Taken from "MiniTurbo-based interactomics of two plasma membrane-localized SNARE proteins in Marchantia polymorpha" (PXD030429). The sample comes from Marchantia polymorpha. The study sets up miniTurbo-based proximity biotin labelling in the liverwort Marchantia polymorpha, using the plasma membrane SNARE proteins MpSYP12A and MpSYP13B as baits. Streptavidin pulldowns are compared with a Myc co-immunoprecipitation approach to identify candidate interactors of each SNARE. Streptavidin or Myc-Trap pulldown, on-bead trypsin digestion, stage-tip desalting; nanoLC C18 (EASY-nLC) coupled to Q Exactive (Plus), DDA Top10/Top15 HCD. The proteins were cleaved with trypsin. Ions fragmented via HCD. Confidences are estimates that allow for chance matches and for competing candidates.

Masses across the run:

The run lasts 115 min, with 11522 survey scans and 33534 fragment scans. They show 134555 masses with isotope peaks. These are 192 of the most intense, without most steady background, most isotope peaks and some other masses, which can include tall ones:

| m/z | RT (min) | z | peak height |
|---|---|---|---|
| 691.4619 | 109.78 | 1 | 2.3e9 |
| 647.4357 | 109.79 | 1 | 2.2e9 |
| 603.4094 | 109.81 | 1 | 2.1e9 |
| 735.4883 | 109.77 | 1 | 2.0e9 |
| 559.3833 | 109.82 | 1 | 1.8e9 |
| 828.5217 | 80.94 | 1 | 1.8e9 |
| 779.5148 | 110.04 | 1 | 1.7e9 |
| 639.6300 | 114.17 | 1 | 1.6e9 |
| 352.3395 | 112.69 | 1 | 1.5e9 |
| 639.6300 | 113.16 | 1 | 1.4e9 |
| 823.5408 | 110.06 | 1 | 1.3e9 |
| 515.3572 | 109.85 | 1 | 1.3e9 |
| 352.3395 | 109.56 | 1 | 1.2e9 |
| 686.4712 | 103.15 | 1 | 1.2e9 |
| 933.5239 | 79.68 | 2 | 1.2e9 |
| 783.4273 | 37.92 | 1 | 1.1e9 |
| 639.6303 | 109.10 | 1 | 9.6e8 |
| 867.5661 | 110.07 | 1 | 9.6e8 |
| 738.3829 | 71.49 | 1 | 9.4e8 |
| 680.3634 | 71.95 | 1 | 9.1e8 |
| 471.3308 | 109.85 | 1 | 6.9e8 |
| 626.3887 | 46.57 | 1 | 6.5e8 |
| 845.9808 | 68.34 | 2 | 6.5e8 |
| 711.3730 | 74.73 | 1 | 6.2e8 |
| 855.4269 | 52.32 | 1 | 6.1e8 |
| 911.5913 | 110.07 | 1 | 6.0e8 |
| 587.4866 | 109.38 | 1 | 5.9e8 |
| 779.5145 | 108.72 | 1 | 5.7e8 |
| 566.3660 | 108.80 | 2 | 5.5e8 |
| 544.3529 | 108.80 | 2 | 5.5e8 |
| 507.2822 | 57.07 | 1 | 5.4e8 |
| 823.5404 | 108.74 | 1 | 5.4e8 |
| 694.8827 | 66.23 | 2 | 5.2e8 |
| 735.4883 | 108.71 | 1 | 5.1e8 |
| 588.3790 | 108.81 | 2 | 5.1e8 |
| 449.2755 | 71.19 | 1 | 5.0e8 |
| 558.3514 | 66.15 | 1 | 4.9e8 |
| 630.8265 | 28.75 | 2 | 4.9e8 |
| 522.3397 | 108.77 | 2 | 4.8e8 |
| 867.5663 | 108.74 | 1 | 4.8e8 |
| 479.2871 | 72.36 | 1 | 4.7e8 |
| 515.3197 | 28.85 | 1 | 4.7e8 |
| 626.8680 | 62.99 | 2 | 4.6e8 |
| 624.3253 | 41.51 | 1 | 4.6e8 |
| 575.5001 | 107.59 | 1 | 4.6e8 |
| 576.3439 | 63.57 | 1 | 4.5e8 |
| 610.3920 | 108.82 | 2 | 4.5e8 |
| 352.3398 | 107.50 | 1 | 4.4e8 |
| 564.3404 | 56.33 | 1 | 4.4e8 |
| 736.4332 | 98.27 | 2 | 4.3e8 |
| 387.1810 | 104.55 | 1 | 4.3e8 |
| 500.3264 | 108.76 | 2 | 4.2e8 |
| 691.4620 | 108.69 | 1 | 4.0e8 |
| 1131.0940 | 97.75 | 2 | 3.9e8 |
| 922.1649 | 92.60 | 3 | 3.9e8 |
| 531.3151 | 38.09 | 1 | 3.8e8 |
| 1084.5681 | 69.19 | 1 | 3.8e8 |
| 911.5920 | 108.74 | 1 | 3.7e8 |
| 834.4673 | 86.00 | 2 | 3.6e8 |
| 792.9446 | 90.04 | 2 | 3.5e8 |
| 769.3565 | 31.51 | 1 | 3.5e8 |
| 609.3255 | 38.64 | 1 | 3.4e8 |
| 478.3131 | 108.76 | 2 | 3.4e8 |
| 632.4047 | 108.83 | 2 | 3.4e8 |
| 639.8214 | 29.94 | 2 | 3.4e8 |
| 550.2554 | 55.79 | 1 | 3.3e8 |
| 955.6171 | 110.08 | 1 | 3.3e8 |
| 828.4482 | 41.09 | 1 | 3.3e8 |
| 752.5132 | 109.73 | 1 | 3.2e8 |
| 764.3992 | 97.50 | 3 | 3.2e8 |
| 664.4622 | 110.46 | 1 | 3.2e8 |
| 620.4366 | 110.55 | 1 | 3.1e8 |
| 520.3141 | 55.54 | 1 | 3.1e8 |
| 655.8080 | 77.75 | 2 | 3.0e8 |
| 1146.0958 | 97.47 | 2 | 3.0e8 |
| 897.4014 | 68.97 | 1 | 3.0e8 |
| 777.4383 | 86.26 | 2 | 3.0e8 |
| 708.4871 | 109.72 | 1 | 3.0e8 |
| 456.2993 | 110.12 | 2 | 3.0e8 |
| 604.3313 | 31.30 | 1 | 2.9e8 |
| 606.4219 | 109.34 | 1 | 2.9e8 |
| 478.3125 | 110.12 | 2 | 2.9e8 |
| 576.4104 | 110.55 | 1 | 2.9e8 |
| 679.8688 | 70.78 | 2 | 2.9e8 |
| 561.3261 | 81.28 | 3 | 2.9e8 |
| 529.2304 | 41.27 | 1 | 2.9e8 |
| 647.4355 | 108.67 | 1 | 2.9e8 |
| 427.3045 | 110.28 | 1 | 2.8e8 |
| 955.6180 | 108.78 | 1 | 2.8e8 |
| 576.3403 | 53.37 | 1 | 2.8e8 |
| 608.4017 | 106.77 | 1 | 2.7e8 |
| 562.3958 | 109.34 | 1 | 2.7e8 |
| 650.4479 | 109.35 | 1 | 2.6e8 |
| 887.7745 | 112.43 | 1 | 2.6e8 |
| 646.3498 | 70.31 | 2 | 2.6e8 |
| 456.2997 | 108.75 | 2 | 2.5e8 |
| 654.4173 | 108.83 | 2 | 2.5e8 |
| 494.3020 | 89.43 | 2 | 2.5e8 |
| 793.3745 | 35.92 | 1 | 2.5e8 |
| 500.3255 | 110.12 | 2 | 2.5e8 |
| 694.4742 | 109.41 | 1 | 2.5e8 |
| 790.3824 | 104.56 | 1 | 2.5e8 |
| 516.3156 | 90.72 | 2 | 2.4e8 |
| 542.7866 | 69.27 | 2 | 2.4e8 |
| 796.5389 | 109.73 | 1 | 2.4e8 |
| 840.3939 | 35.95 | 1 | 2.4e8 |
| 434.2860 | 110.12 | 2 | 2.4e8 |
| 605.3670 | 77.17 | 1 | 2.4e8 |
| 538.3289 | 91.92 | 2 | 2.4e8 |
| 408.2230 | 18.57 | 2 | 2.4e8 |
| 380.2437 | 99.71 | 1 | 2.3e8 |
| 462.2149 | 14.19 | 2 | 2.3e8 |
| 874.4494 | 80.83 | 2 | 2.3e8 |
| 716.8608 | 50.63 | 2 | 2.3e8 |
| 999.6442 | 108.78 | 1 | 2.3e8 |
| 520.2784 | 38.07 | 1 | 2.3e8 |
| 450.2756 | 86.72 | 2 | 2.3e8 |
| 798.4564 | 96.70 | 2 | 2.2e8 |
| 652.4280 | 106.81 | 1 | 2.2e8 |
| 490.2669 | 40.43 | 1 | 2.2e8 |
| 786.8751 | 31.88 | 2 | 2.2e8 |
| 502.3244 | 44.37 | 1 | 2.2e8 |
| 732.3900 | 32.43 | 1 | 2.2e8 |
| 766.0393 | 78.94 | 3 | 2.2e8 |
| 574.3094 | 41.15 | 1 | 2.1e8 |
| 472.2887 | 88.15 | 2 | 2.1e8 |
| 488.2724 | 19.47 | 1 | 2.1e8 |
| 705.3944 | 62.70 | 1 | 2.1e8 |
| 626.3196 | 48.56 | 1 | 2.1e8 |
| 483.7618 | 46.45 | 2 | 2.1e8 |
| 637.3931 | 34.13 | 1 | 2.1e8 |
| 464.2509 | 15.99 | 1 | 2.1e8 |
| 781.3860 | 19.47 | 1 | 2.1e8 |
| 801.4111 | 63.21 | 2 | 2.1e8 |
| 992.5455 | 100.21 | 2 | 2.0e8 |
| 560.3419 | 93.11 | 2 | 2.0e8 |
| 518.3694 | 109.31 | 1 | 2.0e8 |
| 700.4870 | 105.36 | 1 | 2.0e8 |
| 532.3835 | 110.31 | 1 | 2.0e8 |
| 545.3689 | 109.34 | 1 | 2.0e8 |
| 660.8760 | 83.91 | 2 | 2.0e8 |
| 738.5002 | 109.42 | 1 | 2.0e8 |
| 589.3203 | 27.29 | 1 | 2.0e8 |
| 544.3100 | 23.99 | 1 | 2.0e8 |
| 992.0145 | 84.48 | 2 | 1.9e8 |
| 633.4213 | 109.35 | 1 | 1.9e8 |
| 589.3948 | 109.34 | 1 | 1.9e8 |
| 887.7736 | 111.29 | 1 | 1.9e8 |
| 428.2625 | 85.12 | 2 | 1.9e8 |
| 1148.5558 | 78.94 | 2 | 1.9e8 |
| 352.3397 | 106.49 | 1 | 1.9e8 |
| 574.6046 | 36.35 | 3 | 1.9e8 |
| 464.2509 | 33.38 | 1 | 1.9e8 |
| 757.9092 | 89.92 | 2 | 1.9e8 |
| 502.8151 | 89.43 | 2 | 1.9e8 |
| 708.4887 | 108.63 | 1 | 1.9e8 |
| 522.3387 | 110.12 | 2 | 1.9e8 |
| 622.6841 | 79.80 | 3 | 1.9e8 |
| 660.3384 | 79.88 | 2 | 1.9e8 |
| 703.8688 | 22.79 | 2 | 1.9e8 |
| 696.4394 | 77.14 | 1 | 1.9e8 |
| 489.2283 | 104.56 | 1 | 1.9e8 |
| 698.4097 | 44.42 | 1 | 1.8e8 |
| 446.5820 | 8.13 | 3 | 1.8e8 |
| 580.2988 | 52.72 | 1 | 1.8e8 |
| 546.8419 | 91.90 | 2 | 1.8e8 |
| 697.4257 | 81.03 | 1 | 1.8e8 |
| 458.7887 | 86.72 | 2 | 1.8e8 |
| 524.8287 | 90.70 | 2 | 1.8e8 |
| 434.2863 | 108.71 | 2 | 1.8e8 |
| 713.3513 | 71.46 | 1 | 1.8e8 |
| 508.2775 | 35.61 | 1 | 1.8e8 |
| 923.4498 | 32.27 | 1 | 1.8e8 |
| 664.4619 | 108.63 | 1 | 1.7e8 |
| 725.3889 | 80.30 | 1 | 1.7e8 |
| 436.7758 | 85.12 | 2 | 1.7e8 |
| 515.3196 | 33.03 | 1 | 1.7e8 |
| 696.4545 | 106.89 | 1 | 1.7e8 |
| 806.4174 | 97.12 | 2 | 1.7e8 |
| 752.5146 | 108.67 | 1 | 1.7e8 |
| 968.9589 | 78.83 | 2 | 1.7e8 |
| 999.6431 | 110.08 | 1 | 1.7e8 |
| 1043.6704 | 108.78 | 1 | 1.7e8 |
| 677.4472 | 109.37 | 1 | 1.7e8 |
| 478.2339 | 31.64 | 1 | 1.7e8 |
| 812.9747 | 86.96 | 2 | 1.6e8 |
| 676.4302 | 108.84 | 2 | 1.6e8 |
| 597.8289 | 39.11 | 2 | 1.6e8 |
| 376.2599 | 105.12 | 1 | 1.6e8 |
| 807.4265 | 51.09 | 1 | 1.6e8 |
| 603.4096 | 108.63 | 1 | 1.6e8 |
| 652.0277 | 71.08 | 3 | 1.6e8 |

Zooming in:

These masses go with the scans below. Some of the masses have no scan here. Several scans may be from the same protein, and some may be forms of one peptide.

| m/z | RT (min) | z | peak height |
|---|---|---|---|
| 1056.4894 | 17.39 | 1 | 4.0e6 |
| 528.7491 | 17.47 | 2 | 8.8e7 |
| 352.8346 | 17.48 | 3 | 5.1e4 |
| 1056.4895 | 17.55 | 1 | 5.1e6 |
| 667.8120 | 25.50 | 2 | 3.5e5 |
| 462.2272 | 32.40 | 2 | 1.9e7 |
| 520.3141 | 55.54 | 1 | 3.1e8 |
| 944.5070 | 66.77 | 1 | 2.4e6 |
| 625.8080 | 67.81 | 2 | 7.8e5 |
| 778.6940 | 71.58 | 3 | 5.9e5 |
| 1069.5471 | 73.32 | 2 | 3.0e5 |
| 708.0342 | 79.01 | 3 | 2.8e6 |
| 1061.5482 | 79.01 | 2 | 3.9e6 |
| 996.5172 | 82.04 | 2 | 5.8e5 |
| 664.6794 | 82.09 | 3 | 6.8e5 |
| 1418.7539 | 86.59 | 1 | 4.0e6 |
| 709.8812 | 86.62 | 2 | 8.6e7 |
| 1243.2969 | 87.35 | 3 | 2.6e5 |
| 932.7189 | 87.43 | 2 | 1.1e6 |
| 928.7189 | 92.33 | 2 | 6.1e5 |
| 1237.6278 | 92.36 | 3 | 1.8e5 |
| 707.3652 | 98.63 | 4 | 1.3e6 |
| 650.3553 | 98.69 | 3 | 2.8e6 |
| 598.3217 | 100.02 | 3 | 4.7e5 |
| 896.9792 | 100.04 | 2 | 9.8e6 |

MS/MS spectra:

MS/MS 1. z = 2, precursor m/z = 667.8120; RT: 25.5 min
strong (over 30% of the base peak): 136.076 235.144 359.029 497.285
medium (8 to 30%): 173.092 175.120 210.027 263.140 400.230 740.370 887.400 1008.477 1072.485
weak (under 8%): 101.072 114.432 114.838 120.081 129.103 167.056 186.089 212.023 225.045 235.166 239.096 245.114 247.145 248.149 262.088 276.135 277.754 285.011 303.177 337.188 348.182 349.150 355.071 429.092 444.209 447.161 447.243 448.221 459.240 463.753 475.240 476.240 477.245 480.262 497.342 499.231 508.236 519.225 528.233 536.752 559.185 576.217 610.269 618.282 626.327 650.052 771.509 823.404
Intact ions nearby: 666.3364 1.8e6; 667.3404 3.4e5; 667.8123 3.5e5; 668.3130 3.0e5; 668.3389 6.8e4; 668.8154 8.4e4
Ion assignments: 497.285 -> y5+, 235.144 -> a2+, 136.076 -> Imm-Y, 740.370 -> y7+, 400.230 -> y4+, 1072.485 -> y10+, 263.140 -> b2+, 175.120 -> y1+, 887.400 -> y8+, 626.327 -> y6+, 349.150 -> int. YGQ, 101.072 -> Imm-Q, 618.282 -> y11++, 303.177 -> y3+, 444.209 -> y8++, 186.089 -> int. GQ, 823.404 -> y8-CH4SO+, 499.231 -> y9-H2O++, 536.752 -> y10++, 480.262 -> y5-NH3+, 262.088 -> int. M(+15.99)N, 528.233 -> y10-NH3++, 476.240 -> y9-CH4SO++, 508.236 -> y9++, 448.221 -> b4+
Possible identities:
1) VYGQM(+15.99)NEPPGAR - secure
From: ATP synthase subunit beta, chloroplastic (atpB, P06284)

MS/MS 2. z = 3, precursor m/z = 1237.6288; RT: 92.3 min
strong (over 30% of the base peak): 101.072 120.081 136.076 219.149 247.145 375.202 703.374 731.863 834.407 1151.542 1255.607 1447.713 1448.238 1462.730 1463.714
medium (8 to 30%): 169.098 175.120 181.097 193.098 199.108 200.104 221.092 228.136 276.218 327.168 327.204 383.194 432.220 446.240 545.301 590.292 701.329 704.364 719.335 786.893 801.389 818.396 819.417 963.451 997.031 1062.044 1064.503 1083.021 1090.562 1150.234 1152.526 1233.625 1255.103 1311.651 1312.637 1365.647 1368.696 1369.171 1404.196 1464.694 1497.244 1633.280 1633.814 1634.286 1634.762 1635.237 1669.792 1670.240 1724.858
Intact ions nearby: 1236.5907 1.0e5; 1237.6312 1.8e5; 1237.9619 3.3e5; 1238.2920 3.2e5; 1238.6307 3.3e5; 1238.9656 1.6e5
Ion assignments: 375.202 -> b3+, 219.149 -> a2+, 1462.730 -> y13+, 101.072 -> Imm-Q, 120.081 -> Imm-F, 1151.542 -> y10+, 1255.607 -> y23++ isotope, 731.863 -> y13++, 703.374 -> y6+, 247.145 -> b2+, 136.076 -> Imm-Y, 834.407 -> y7+, 1064.503 -> y9+, 446.240 -> b4+, 963.451 -> y8+, 1255.103 -> y23++, 200.104 -> int. QA, 175.120 -> y1+, 228.136 -> int. VQ, 719.335 -> b7+, 545.301 -> y4+, 786.893 -> y14-H2O++, 432.220 -> y3+, 327.168 -> int. QPT, 1083.021 -> y20++, 801.389 -> b8-NH3+, 1365.647 -> y12+, 193.098 -> int. GY-CO, 701.329 -> b7-H2O+, 818.396 -> b8+, 181.097 -> int. PT-H2O, 590.292 -> b6+, 1311.651 -> y24++, 221.092 -> int. GY, 199.108 -> int. PT
Possible identities:
1) FVQAGSEVSALLGRMPSAVGYQPTLSTEMGTLQER - secure
From: ATP synthase subunit beta, chloroplastic (atpB, P06284)

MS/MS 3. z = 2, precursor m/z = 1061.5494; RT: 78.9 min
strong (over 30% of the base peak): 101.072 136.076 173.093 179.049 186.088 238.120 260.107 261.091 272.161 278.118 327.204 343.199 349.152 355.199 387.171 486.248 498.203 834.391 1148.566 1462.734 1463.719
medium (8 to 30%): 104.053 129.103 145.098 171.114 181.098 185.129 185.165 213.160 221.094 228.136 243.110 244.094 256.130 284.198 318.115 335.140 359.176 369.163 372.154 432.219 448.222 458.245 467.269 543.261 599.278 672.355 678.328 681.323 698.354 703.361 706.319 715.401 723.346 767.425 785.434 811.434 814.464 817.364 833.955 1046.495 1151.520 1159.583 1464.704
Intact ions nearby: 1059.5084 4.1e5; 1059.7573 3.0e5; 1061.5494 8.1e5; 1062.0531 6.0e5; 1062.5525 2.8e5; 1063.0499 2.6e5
Ion assignments: 278.118 -> y2+, 349.152 -> int. YGQ, 101.072 -> Imm-Q, 498.203 -> y4+, 327.204 -> b3+, 136.076 -> Imm-Y, 260.107 -> y2-H2O+, 261.091 -> y2-NH3+, 185.165 -> a2+, 213.160 -> b2+, 811.434 -> b7+, 335.140 -> y3+, 318.115 -> y3-NH3+, 372.154 -> int. NEQ, 448.222 -> int. VYGQ, 698.354 -> b6+, 681.323 -> b6-NH3+, 284.198 -> int. VAL, 104.053 -> Imm-M
Possible identities:
1) VINEQNISESKVALVYGQM - probable
From: ATP synthase subunit beta, chloroplastic (atpB, P06284)

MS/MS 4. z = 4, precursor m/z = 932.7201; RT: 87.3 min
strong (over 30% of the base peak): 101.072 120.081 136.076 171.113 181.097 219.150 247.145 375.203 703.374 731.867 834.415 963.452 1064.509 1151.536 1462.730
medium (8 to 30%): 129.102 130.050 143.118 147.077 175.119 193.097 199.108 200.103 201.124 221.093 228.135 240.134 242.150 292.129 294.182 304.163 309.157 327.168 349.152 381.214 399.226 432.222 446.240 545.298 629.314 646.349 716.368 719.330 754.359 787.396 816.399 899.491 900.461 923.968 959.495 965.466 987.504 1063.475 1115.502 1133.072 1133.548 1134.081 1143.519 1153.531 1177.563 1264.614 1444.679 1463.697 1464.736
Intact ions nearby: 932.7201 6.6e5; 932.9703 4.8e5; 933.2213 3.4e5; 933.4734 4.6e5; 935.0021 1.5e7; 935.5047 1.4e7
Ion assignments: 136.076 -> Imm-Y, 703.374 -> y6+, 834.415 -> y7+, 101.072 -> Imm-Q, 1151.536 -> y10+, 219.150 -> a2+, 120.081 -> Imm-F, 731.867 -> y13++, 1064.509 -> y9+, 963.452 -> y8+, 375.203 -> b3+, 171.113 -> int. LG, 1462.730 -> y13+, 247.145 -> b2+, 181.097 -> int. PT-H2O, 193.097 -> int. GY-CO, 175.119 -> y1+, 545.298 -> y4+, 432.222 -> y3+, 221.093 -> int. GY, 292.129 -> int. YQ, 646.349 -> y5+, 304.163 -> y2+, 143.118 -> int. LG-CO, 987.504 -> b20++, 446.240 -> b4+, 199.108 -> int. PT, 1264.614 -> y11+, 1133.548 -> y10-H2O+, 228.135 -> int. VQ, 200.103 -> int. QA, 349.152 -> int. GYQ, 242.150 -> int. LQ, 399.226 -> int. PTLS, 900.461 -> b18-H2O++, 309.157 -> int. QPT-H2O, 816.399 -> y7-H2O+, 629.314 -> y5-NH3+, 1133.072 -> b22++, 719.330 -> b7+, 201.124 -> int. LS, 327.168 -> int. QPT
Possible identities:
1) FVQAGSEVSALLGRM(+15.99)PSAVGYQPTLSTEMGTLQER picked at isotope +1 - secure
From: ATP synthase subunit beta, chloroplastic (atpB, P06284)

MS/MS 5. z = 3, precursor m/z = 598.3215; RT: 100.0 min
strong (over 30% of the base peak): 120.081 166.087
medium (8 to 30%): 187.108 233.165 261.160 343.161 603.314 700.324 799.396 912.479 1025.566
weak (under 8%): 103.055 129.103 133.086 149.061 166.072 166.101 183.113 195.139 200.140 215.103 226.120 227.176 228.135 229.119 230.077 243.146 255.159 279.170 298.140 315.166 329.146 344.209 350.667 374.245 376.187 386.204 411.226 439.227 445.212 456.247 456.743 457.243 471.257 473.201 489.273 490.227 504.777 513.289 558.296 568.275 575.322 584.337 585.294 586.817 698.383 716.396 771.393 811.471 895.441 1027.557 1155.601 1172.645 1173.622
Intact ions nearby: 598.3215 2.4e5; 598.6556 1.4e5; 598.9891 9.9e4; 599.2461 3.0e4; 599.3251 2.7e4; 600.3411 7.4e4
Ion assignments: 120.081 -> Imm-F, 166.087 -> y1+, 912.479 -> b8+, 343.161 -> int. QDV, 799.396 -> b7+, 1025.566 -> b9+, 261.160 -> y2-H2O+, 187.108 -> a2+, 700.324 -> b6+, 603.314 -> y5-H2O+, 230.077 -> int. DN, 490.227 -> y4-H2O+, 376.187 -> y3-NH3+, 513.289 -> b9++, 457.243 -> b4+, 215.103 -> b2+, 456.743 -> b8++, 1172.645 -> b10+, 585.294 -> b5+, 456.247 -> int. QDVL, 229.119 -> int. ID, 374.245 -> int. LLF, 279.170 -> y2+, 227.176 -> int. LL, 243.146 -> int. NK, 586.817 -> b10++, 489.273 -> int. LFID, 568.275 -> b5-NH3+, 504.777 -> b9-NH3++, 329.146 -> b3+, 471.257 -> int. KQDV, 350.667 -> b6++, 228.135 -> int. NI, 1155.601 -> b10-NH3+, 895.441 -> b8-NH3+, 439.227 -> b4-H2O+, 200.140 -> int. NI-CO
Possible identities:
1) DVNKQDVLLFIDNIF - secure
From: ATP synthase subunit beta, chloroplastic (atpB, P06284)

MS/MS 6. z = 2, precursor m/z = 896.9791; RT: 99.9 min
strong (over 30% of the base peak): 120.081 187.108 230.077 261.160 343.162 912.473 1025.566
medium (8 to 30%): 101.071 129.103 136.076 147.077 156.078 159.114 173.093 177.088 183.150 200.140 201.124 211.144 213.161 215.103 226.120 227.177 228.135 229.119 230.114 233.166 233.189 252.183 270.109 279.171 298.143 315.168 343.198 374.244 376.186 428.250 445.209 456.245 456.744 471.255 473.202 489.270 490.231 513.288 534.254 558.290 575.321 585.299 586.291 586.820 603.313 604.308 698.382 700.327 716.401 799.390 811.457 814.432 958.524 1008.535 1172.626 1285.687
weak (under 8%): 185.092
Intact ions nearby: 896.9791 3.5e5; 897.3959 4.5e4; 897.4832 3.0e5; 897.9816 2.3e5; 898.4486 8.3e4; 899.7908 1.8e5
The same neutral mass as scan 5, in a different charge state and at about the same time. The peaks in common include that scan's b7+, b8+, b8++, b9+, b9++, b10+, b10++ and y2+.
Ion assignments: 120.081 -> Imm-F, 343.162 -> int. QDV, 1025.566 -> b9+, 230.077 -> int. DN, 912.473 -> b8+, 187.108 -> a2+, 261.160 -> y2-H2O+, 603.313 -> y5-H2O+, 376.186 -> y3-NH3+, 1172.626 -> b10+, 228.135 -> int. NI, 585.299 -> b5+, 200.140 -> int. NI-CO, 513.288 -> b9++, 215.103 -> b2+, 799.390 -> b7+, 456.744 -> b8++, 814.432 -> b14++, 604.308 -> y5-NH3+, 229.119 -> int. ID, 279.171 -> y2+, 456.245 -> int. QDVL, 586.820 -> b10++, 490.231 -> y4-H2O+, 700.327 -> b6+, 201.124 -> int. ID-CO, 101.071 -> Imm-Q, 374.244 -> int. LLF, 471.255 -> int. KQDV, 1008.535 -> b9-NH3+, 227.177 -> int. LL, 489.270 -> int. LFID, 213.161 -> int. VL
Possible identities:
1) DVNKQDVLLFIDNIF - secure
From: ATP synthase subunit beta, chloroplastic (atpB, P06284)

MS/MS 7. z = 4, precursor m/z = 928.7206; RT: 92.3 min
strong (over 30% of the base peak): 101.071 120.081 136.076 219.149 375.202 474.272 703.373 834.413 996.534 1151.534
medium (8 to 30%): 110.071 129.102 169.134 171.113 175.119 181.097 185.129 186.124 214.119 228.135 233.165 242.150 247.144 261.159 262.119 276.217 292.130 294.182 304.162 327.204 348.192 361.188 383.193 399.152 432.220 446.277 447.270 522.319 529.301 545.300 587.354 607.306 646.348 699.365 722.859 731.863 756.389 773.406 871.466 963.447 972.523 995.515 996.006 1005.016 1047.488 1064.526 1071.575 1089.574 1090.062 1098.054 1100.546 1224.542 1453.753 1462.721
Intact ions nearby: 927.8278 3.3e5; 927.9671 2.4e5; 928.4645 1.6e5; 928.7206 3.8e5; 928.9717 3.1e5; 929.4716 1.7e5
Ion assignments: 136.076 -> Imm-Y, 375.202 -> b3+, 120.081 -> Imm-F, 703.373 -> y6+, 834.413 -> y7+, 101.071 -> Imm-Q, 1151.534 -> y10+, 219.149 -> a2+, 175.119 -> y1+, 731.863 -> y13++, 1462.721 -> y13+, 242.150 -> int. LQ, 247.144 -> b2+, 963.447 -> y8+, 432.220 -> y3+, 185.129 -> int. AL, 171.113 -> int. LG, 545.300 -> y4+, 228.135 -> int. VQ, 646.348 -> y5+, 304.162 -> y2+, 292.130 -> int. YQ, 722.859 -> y13-H2O++
Possible identities:
1) FVQAGSEVSALLGRMPSAVGYQPTLSTEMGTLQER picked at isotope +1 - probable
From: ATP synthase subunit beta, chloroplastic (atpB, P06284)

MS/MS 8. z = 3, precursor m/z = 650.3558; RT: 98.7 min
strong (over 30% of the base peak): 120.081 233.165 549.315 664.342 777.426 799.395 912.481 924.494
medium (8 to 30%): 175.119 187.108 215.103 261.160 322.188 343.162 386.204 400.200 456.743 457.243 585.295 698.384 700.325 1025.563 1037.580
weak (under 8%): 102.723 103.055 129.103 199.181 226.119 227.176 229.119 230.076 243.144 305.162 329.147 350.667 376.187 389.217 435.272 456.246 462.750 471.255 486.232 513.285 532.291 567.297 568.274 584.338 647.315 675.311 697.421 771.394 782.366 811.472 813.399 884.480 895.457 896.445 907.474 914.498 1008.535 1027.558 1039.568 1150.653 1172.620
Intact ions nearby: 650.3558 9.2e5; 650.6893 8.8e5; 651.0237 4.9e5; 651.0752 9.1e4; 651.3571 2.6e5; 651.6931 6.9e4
Against scan 6, this peptide measures about 156.10 Da heavier. The peaks in common include that scan's b2+, b5+, b6+, b7+, b8+, b8++, b9+ and b9++. Moved by the same mass: scan 6's y2+ to 435.272 (y3+ here).
Ion assignments: 120.081 -> Imm-F, 924.494 -> y7+, 664.342 -> y5+, 777.426 -> y6+, 549.315 -> y4+, 912.481 -> b8+, 799.395 -> b7+, 233.165 -> int. LF-CO, 700.325 -> b6+, 1037.580 -> y8+, 187.108 -> a2+, 175.119 -> y1+, 1025.563 -> b9+, 261.160 -> int. LF, 322.188 -> y2+, 585.295 -> b5+, 215.103 -> b2+, 400.200 -> b7++, 457.243 -> b4+, 343.162 -> int. QDV, 456.743 -> b8++, 199.181 -> int. LL-CO, 895.457 -> b8-NH3+, 435.272 -> y3+, 305.162 -> y2-NH3+, 782.366 -> b7-NH3+, 243.144 -> int. NK, 647.315 -> y5-NH3+, 884.480 -> a8+, 462.750 -> y7++, 227.176 -> int. LL, 350.667 -> b6++, 1150.653 -> y9+, 230.076 -> int. DN, 456.246 -> int. QDVL, 389.217 -> y6++, 471.255 -> int. KQDV, 568.274 -> b5-NH3+, 907.474 -> y7-NH3+, 513.285 -> b9++, 229.119 -> int. ID, 486.232 -> int. NKQD, 1008.535 -> b9-NH3+, 376.187 -> int. FID, 532.291 -> y4-NH3+, 329.147 -> b3+
Possible identities:
1) DVNKQDVLLFIDNIFR - secure
From: ATP synthase subunit beta, chloroplastic (atpB, P06284)

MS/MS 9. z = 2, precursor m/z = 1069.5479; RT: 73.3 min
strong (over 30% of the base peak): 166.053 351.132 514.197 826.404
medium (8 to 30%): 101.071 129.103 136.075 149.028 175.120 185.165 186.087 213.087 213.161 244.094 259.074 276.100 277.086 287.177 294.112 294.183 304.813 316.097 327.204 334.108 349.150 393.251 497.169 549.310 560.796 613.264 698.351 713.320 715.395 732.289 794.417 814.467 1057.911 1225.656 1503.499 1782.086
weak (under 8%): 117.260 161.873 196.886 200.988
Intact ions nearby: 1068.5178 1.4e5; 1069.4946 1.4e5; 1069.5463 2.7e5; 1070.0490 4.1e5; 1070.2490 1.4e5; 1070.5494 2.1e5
Relative to scan 3, this peptide measures about 16.00 Da heavier. Recurring here: scan 3's b2+, b3+ and b6+. Shifted by that mass: that scan's y2+ to 294.112, y3+ to 351.132, y4+ to 514.197.
Ion assignments: 514.197 -> y4+, 166.053 -> y1+, 351.132 -> y3+, 277.086 -> y2-NH3+, 334.108 -> y3-NH3+, 613.264 -> y5+, 101.071 -> Imm-Q, 294.112 -> y2+, 213.161 -> b2+, 698.351 -> b6+, 276.100 -> y2-H2O+, 497.169 -> y4-NH3+, 136.075 -> Imm-Y, 185.165 -> a2+, 327.204 -> b3+, 244.094 -> int. NE, 349.150 -> int. YGQ, 794.417 -> b7-NH3+, 186.087 -> int. GQ
Possible identities:
1) VINEQNISESKVALVYGQM(+15.99) - probable
From: ATP synthase subunit beta, chloroplastic (atpB, P06284)

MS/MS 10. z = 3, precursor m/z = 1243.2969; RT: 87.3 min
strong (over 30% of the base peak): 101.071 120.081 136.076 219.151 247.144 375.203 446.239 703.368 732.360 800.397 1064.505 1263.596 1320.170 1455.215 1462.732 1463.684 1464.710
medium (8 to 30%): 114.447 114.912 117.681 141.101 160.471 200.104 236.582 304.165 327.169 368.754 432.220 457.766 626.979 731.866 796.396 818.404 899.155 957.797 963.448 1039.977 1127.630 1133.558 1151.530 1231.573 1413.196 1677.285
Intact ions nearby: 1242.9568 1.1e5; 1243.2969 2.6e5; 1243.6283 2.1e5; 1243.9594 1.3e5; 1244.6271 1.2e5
Ion assignments: 1462.732 -> y13+, 375.203 -> b3+, 120.081 -> Imm-F, 219.151 -> a2+, 101.071 -> Imm-Q, 703.368 -> y6+, 247.144 -> b2+, 136.076 -> Imm-Y, 1064.505 -> y9+, 1455.215 -> y27++, 800.397 -> b8-H2O+, 446.239 -> b4+, 963.448 -> y8+, 731.866 -> y13++, 1151.530 -> y10+, 818.404 -> b8+, 432.220 -> y3+, 304.165 -> y2+, 200.104 -> int. QA, 327.169 -> int. QPT
Possible identities:
1) FVQAGSEVSALLGRM(+15.99)PSAVGYQPTLSTEMGTLQER picked at isotope +1 - favoured
2) FVQAGSEVSALLGRM(+15.99)PSAVGYQ(+0.98)PTLSTEMGTLQER - outside chance
From: ATP synthase subunit beta, chloroplastic (atpB, P06284)

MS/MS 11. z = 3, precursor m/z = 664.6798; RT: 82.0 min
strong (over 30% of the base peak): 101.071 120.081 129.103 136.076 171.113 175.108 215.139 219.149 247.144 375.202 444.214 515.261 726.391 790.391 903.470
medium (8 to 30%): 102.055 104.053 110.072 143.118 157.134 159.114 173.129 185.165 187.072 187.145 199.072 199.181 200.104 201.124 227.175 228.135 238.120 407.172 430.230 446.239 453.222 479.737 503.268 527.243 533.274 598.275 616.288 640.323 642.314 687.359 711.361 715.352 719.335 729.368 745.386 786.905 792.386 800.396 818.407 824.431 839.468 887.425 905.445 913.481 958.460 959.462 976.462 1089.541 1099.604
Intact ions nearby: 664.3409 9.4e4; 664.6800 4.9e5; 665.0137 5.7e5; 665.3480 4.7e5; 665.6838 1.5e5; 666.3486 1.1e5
Relative to scan 2, this peptide measures about 1718.85 Da lighter. The peaks in common include scan 2's b2+, b3+, b4+, b7+ and b8+.
Ion assignments: 120.081 -> Imm-F, 219.149 -> a2+, 175.108 -> y2+, 790.391 -> y8+, 101.071 -> Imm-Q, 247.144 -> b2+, 375.202 -> b3+, 726.391 -> y8-CH4SO+, 903.470 -> y9+, 171.113 -> int. LG, 199.181 -> int. LL-CO, 143.118 -> int. LG-CO, 719.335 -> b7+, 839.468 -> y9-CH4SO+, 887.425 -> b9-H2O+, 228.135 -> y3-H2O+, 715.352 -> y7-H2O+, 446.239 -> b4+, 200.104 -> int. QA, 958.460 -> b10-H2O+, 102.055 -> Imm-E, 104.053 -> Imm-M, 227.175 -> int. LL, 905.445 -> b9+, 430.230 -> y5+, 818.407 -> b8+, 745.386 -> y15++, 800.396 -> b8-H2O+
Possible identities:
1) FVQAGSEVSALLGRM(+15.99)PSAVG - secure
From: ATP synthase subunit beta, chloroplastic (atpB, P06284)

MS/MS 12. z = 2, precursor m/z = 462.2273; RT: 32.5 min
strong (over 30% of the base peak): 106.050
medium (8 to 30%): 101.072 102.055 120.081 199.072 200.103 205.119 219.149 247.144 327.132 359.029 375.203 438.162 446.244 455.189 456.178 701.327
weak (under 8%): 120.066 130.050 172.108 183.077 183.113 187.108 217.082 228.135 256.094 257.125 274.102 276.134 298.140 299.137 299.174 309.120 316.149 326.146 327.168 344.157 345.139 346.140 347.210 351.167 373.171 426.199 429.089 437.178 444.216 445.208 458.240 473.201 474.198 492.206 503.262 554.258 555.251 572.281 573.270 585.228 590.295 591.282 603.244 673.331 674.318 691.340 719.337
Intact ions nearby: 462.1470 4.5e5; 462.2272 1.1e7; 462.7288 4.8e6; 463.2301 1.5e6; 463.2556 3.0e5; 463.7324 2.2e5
Relative to scan 2, the neutral mass is about 2787.42 Da lighter. Shared peaks include that scan's b2+, b3+, b4+, b6+ and b7+.
Ion assignments: 106.050 -> y1+, 219.149 -> a2+, 375.203 -> b3+, 120.081 -> Imm-F, 101.072 -> Imm-Q, 205.119 -> y2+, 247.144 -> b2+, 102.055 -> Imm-E, 199.072 -> int. SE-H2O, 701.327 -> b7-H2O+, 200.103 -> int. QA, 446.244 -> b4+, 572.281 -> b6-H2O+, 573.270 -> b6-NH3+, 503.262 -> b5+, 228.135 -> int. VQ, 719.337 -> b7+, 257.125 -> int. QAG, 590.295 -> b6+, 217.082 -> int. SE, 274.102 -> int. GSE, 256.094 -> int. GSE-H2O, 345.139 -> int. AGSE, 691.340 -> a7+, 187.108 -> y2-H2O+, 316.149 -> y3-H2O+, 172.108 -> int. QA-CO, 344.157 -> int. QAGS, 299.174 -> int. VQA, 347.210 -> a3+, 373.171 -> int. GSEV
Possible identities:
1) FVQAGSEVS - secure
From: ATP synthase subunit beta, chloroplastic (atpB, P06284)

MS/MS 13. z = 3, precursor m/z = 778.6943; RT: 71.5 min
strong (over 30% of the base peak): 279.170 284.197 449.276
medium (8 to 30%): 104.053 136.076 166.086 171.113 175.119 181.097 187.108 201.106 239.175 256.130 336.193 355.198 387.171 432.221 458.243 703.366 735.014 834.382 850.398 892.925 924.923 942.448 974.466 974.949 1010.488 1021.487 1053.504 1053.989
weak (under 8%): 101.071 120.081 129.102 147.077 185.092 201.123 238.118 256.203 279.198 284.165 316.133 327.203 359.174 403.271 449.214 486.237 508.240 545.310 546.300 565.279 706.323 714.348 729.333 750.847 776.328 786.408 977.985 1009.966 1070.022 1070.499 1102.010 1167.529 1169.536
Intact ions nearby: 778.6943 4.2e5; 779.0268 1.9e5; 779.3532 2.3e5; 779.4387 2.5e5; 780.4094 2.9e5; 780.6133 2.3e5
Against scan 2, the neutral mass is about 1376.80 Da lighter. Recurring here: that scan's y1+, y3+, y4+ and y6+.
Ion assignments: 924.923 -> y16++, 104.053 -> Imm-M, 974.466 -> y17++, 892.925 -> y16-CH4SO++, 703.366 -> y6+, 175.119 -> y1+, 1053.504 -> y19++, 387.171 -> b4+, 834.382 -> b8+, 256.130 -> int. PSA, 201.106 -> a2+, 1021.487 -> y19-CH4SO++, 355.198 -> int. PSAV, 735.014 -> y20+++, 850.398 -> y7+, 136.076 -> Imm-Y, 432.221 -> y3+, 458.243 -> a5+, 1102.010 -> y20++, 486.237 -> b5+, 316.133 -> b3+, 1009.966 -> y18++, 238.118 -> int. PSA-H2O, 750.847 -> y13++, 359.174 -> a4+, 786.408 -> y7-CH4SO+, 1070.022 -> y20-CH4SO++, 101.071 -> Imm-Q, 706.323 -> b7+, 545.310 -> y4+
Possible identities:
1) MPSAVGYQPTLSTEM(+15.99)GTLQER with a sodium ion in place of a proton (+21.982 Da) (unlocalised) - probable
From: ATP synthase subunit beta, chloroplastic (atpB, P06284)

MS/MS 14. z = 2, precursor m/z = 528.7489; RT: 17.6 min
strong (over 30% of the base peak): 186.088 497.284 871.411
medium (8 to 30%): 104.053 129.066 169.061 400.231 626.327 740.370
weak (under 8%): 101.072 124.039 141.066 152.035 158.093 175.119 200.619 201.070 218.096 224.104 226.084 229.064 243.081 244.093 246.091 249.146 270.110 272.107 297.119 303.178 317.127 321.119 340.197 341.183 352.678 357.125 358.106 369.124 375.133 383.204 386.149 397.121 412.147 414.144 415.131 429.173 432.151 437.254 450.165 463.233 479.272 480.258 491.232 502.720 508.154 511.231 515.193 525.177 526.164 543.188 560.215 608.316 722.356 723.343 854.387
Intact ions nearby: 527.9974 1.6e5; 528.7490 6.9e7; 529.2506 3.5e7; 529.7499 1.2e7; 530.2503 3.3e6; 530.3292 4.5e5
Relative to scan 1, the neutral mass is about 278.13 Da lighter. Recurring here: scan 1's y1+, y3+, y4+, y5+, y6+ and y7+.
Ion assignments: 497.284 -> y5+, 186.088 -> b2+, 871.411 -> y8+, 740.370 -> y7+, 169.061 -> b2-NH3+, 400.231 -> y4+, 626.327 -> y6+, 129.066 -> int. GA, 104.053 -> Imm-M, 246.091 -> int. MN, 249.146 -> y5++, 244.093 -> int. NE, 175.119 -> y1+, 480.258 -> y5-NH3+, 375.133 -> int. MNE, 608.316 -> y6-H2O+, 303.178 -> y3+, 158.093 -> a2+, 317.127 -> b3+, 560.215 -> b5+, 414.144 -> b4-NH3+, 723.343 -> y7-NH3+, 854.387 -> y8-NH3+, 543.188 -> b5-NH3+, 101.072 -> Imm-Q, 357.125 -> int. MNE-H2O, 383.204 -> y4-NH3+, 491.232 -> y9-H2O++, 226.084 -> int. NE-H2O, 218.096 -> int. MN-CO, 722.356 -> y7-H2O+
Possible identities:
1) GQMNEPPGAR - secure
From: ATP synthase subunit beta, chloroplastic (atpB, P06284)

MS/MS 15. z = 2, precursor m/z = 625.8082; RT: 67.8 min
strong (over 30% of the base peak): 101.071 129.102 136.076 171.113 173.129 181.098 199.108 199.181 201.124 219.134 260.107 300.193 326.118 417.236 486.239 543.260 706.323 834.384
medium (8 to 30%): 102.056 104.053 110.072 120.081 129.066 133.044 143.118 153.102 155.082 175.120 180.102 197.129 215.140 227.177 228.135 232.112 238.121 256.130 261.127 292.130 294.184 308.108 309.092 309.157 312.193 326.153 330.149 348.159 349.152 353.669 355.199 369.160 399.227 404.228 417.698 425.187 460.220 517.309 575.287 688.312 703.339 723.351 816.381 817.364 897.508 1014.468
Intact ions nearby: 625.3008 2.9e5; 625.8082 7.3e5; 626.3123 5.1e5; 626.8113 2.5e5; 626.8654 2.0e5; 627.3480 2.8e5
Compared with scan 13, the neutral mass is about 1083.46 Da lighter. Shared peaks include that scan's b5+, b7+ and b8+.
Ion assignments: 834.384 -> b8+, 201.124 -> y2-H2O+, 136.076 -> Imm-Y, 219.134 -> y2+, 417.236 -> y4+, 706.323 -> b7+, 101.071 -> Imm-Q, 486.239 -> b5+, 543.260 -> b6+, 355.199 -> int. PSAV, 104.053 -> Imm-M, 294.184 -> int. PTL-H2O, 1014.468 -> b10-H2O+, 349.152 -> int. GYQ, 228.135 -> int. AVG, 575.287 -> int. PSAVGY, 399.227 -> y4-H2O+, 256.130 -> int. PSA, 238.121 -> int. PSA-H2O, 369.160 -> b4-H2O+, 312.193 -> int. PTL, 688.312 -> b7-H2O+
Possible identities:
1) MPSAVGYQPTLS - probable
From: ATP synthase subunit beta, chloroplastic (atpB, P06284)

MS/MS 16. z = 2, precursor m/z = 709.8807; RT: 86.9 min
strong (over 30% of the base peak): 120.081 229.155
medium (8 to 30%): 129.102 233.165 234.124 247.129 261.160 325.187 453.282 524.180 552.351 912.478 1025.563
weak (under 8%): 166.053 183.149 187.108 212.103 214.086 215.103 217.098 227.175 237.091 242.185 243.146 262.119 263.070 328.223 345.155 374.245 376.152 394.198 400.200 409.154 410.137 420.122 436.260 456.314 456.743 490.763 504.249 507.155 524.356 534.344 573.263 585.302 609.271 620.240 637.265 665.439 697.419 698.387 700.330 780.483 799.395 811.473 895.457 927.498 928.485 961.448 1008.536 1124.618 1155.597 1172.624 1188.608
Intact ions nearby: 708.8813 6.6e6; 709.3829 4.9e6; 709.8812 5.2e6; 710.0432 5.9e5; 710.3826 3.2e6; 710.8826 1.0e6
Against scan 5, this peptide measures about 374.20 Da lighter. Shared peaks include that scan's b2+, b5+, b6+, b7+, b8+, b8++, b9+ and b10+.
Ion assignments: 120.081 -> Imm-F, 912.478 -> b8+, 247.129 -> y2+, 1025.563 -> b9+, 799.395 -> b7+, 456.743 -> b8++, 1172.624 -> b10+, 187.108 -> a2+, 700.330 -> b6+, 400.200 -> b7++, 394.198 -> y3+, 215.103 -> b2+, 895.457 -> b8-NH3+, 374.245 -> int. LLF, 585.302 -> b5+, 1008.536 -> b9-NH3+, 1155.597 -> b10-NH3+
Possible identities:
1) DVNKQDVLLFID - secure
From: ATP synthase subunit beta, chloroplastic (atpB, P06284)

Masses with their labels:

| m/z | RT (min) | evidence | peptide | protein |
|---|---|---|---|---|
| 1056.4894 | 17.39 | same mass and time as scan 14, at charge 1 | GQMNEPPGAR | atpB |
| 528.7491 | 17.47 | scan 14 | GQMNEPPGAR | atpB |
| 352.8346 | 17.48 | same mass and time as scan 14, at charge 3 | GQMNEPPGAR | atpB |
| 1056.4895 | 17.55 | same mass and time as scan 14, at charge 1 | GQMNEPPGAR | atpB |
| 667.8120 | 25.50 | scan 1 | VYGQM(+15.99)NEPPGAR | atpB |
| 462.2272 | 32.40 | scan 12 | FVQAGSEVS | atpB |
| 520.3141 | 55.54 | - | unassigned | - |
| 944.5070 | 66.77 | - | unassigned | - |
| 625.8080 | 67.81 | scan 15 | MPSAVGYQPTLS | atpB |
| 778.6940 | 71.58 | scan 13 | MPSAVGYQPTLSTEM(+15.99)GTLQER, carrying a sodium ion in place of a proton (+21.982 Da) at an undetermined site | atpB |
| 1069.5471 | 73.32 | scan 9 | VINEQNISESKVALVYGQM(+15.99) | atpB |
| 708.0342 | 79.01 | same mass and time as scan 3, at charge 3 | VINEQNISESKVALVYGQM | atpB |
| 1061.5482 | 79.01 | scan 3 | VINEQNISESKVALVYGQM | atpB |
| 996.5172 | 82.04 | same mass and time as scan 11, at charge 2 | FVQAGSEVSALLGRM(+15.99)PSAVG | atpB |
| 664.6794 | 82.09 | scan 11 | FVQAGSEVSALLGRM(+15.99)PSAVG | atpB |
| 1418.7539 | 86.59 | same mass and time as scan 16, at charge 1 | DVNKQDVLLFID | atpB |
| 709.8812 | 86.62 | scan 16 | DVNKQDVLLFID | atpB |
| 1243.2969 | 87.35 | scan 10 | FVQAGSEVSALLGRM(+15.99)PSAVGYQPTLSTEMGTLQER picked at isotope +1 (uncertain) | atpB |
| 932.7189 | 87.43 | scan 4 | FVQAGSEVSALLGRM(+15.99)PSAVGYQPTLSTEMGTLQER picked at isotope +1 | atpB |
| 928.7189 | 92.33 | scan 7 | FVQAGSEVSALLGRMPSAVGYQPTLSTEMGTLQER picked at isotope +1 | atpB |
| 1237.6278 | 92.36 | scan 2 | FVQAGSEVSALLGRMPSAVGYQPTLSTEMGTLQER | atpB |
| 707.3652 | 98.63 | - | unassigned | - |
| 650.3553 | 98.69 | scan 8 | DVNKQDVLLFIDNIFR | atpB |
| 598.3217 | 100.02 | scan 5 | DVNKQDVLLFIDNIF | atpB |
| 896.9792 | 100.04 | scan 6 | DVNKQDVLLFIDNIF | atpB |

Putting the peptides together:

- Scans 1, 2, 3, 4, 5, 6, 7, 8, 9, 10, 11, 12, 13, 14, 15 and 16: 11 peptides of ATP synthase subunit beta, chloroplastic (atpB, P06284). These scans cover residues 219-244 and 260-310 of its 492 residues.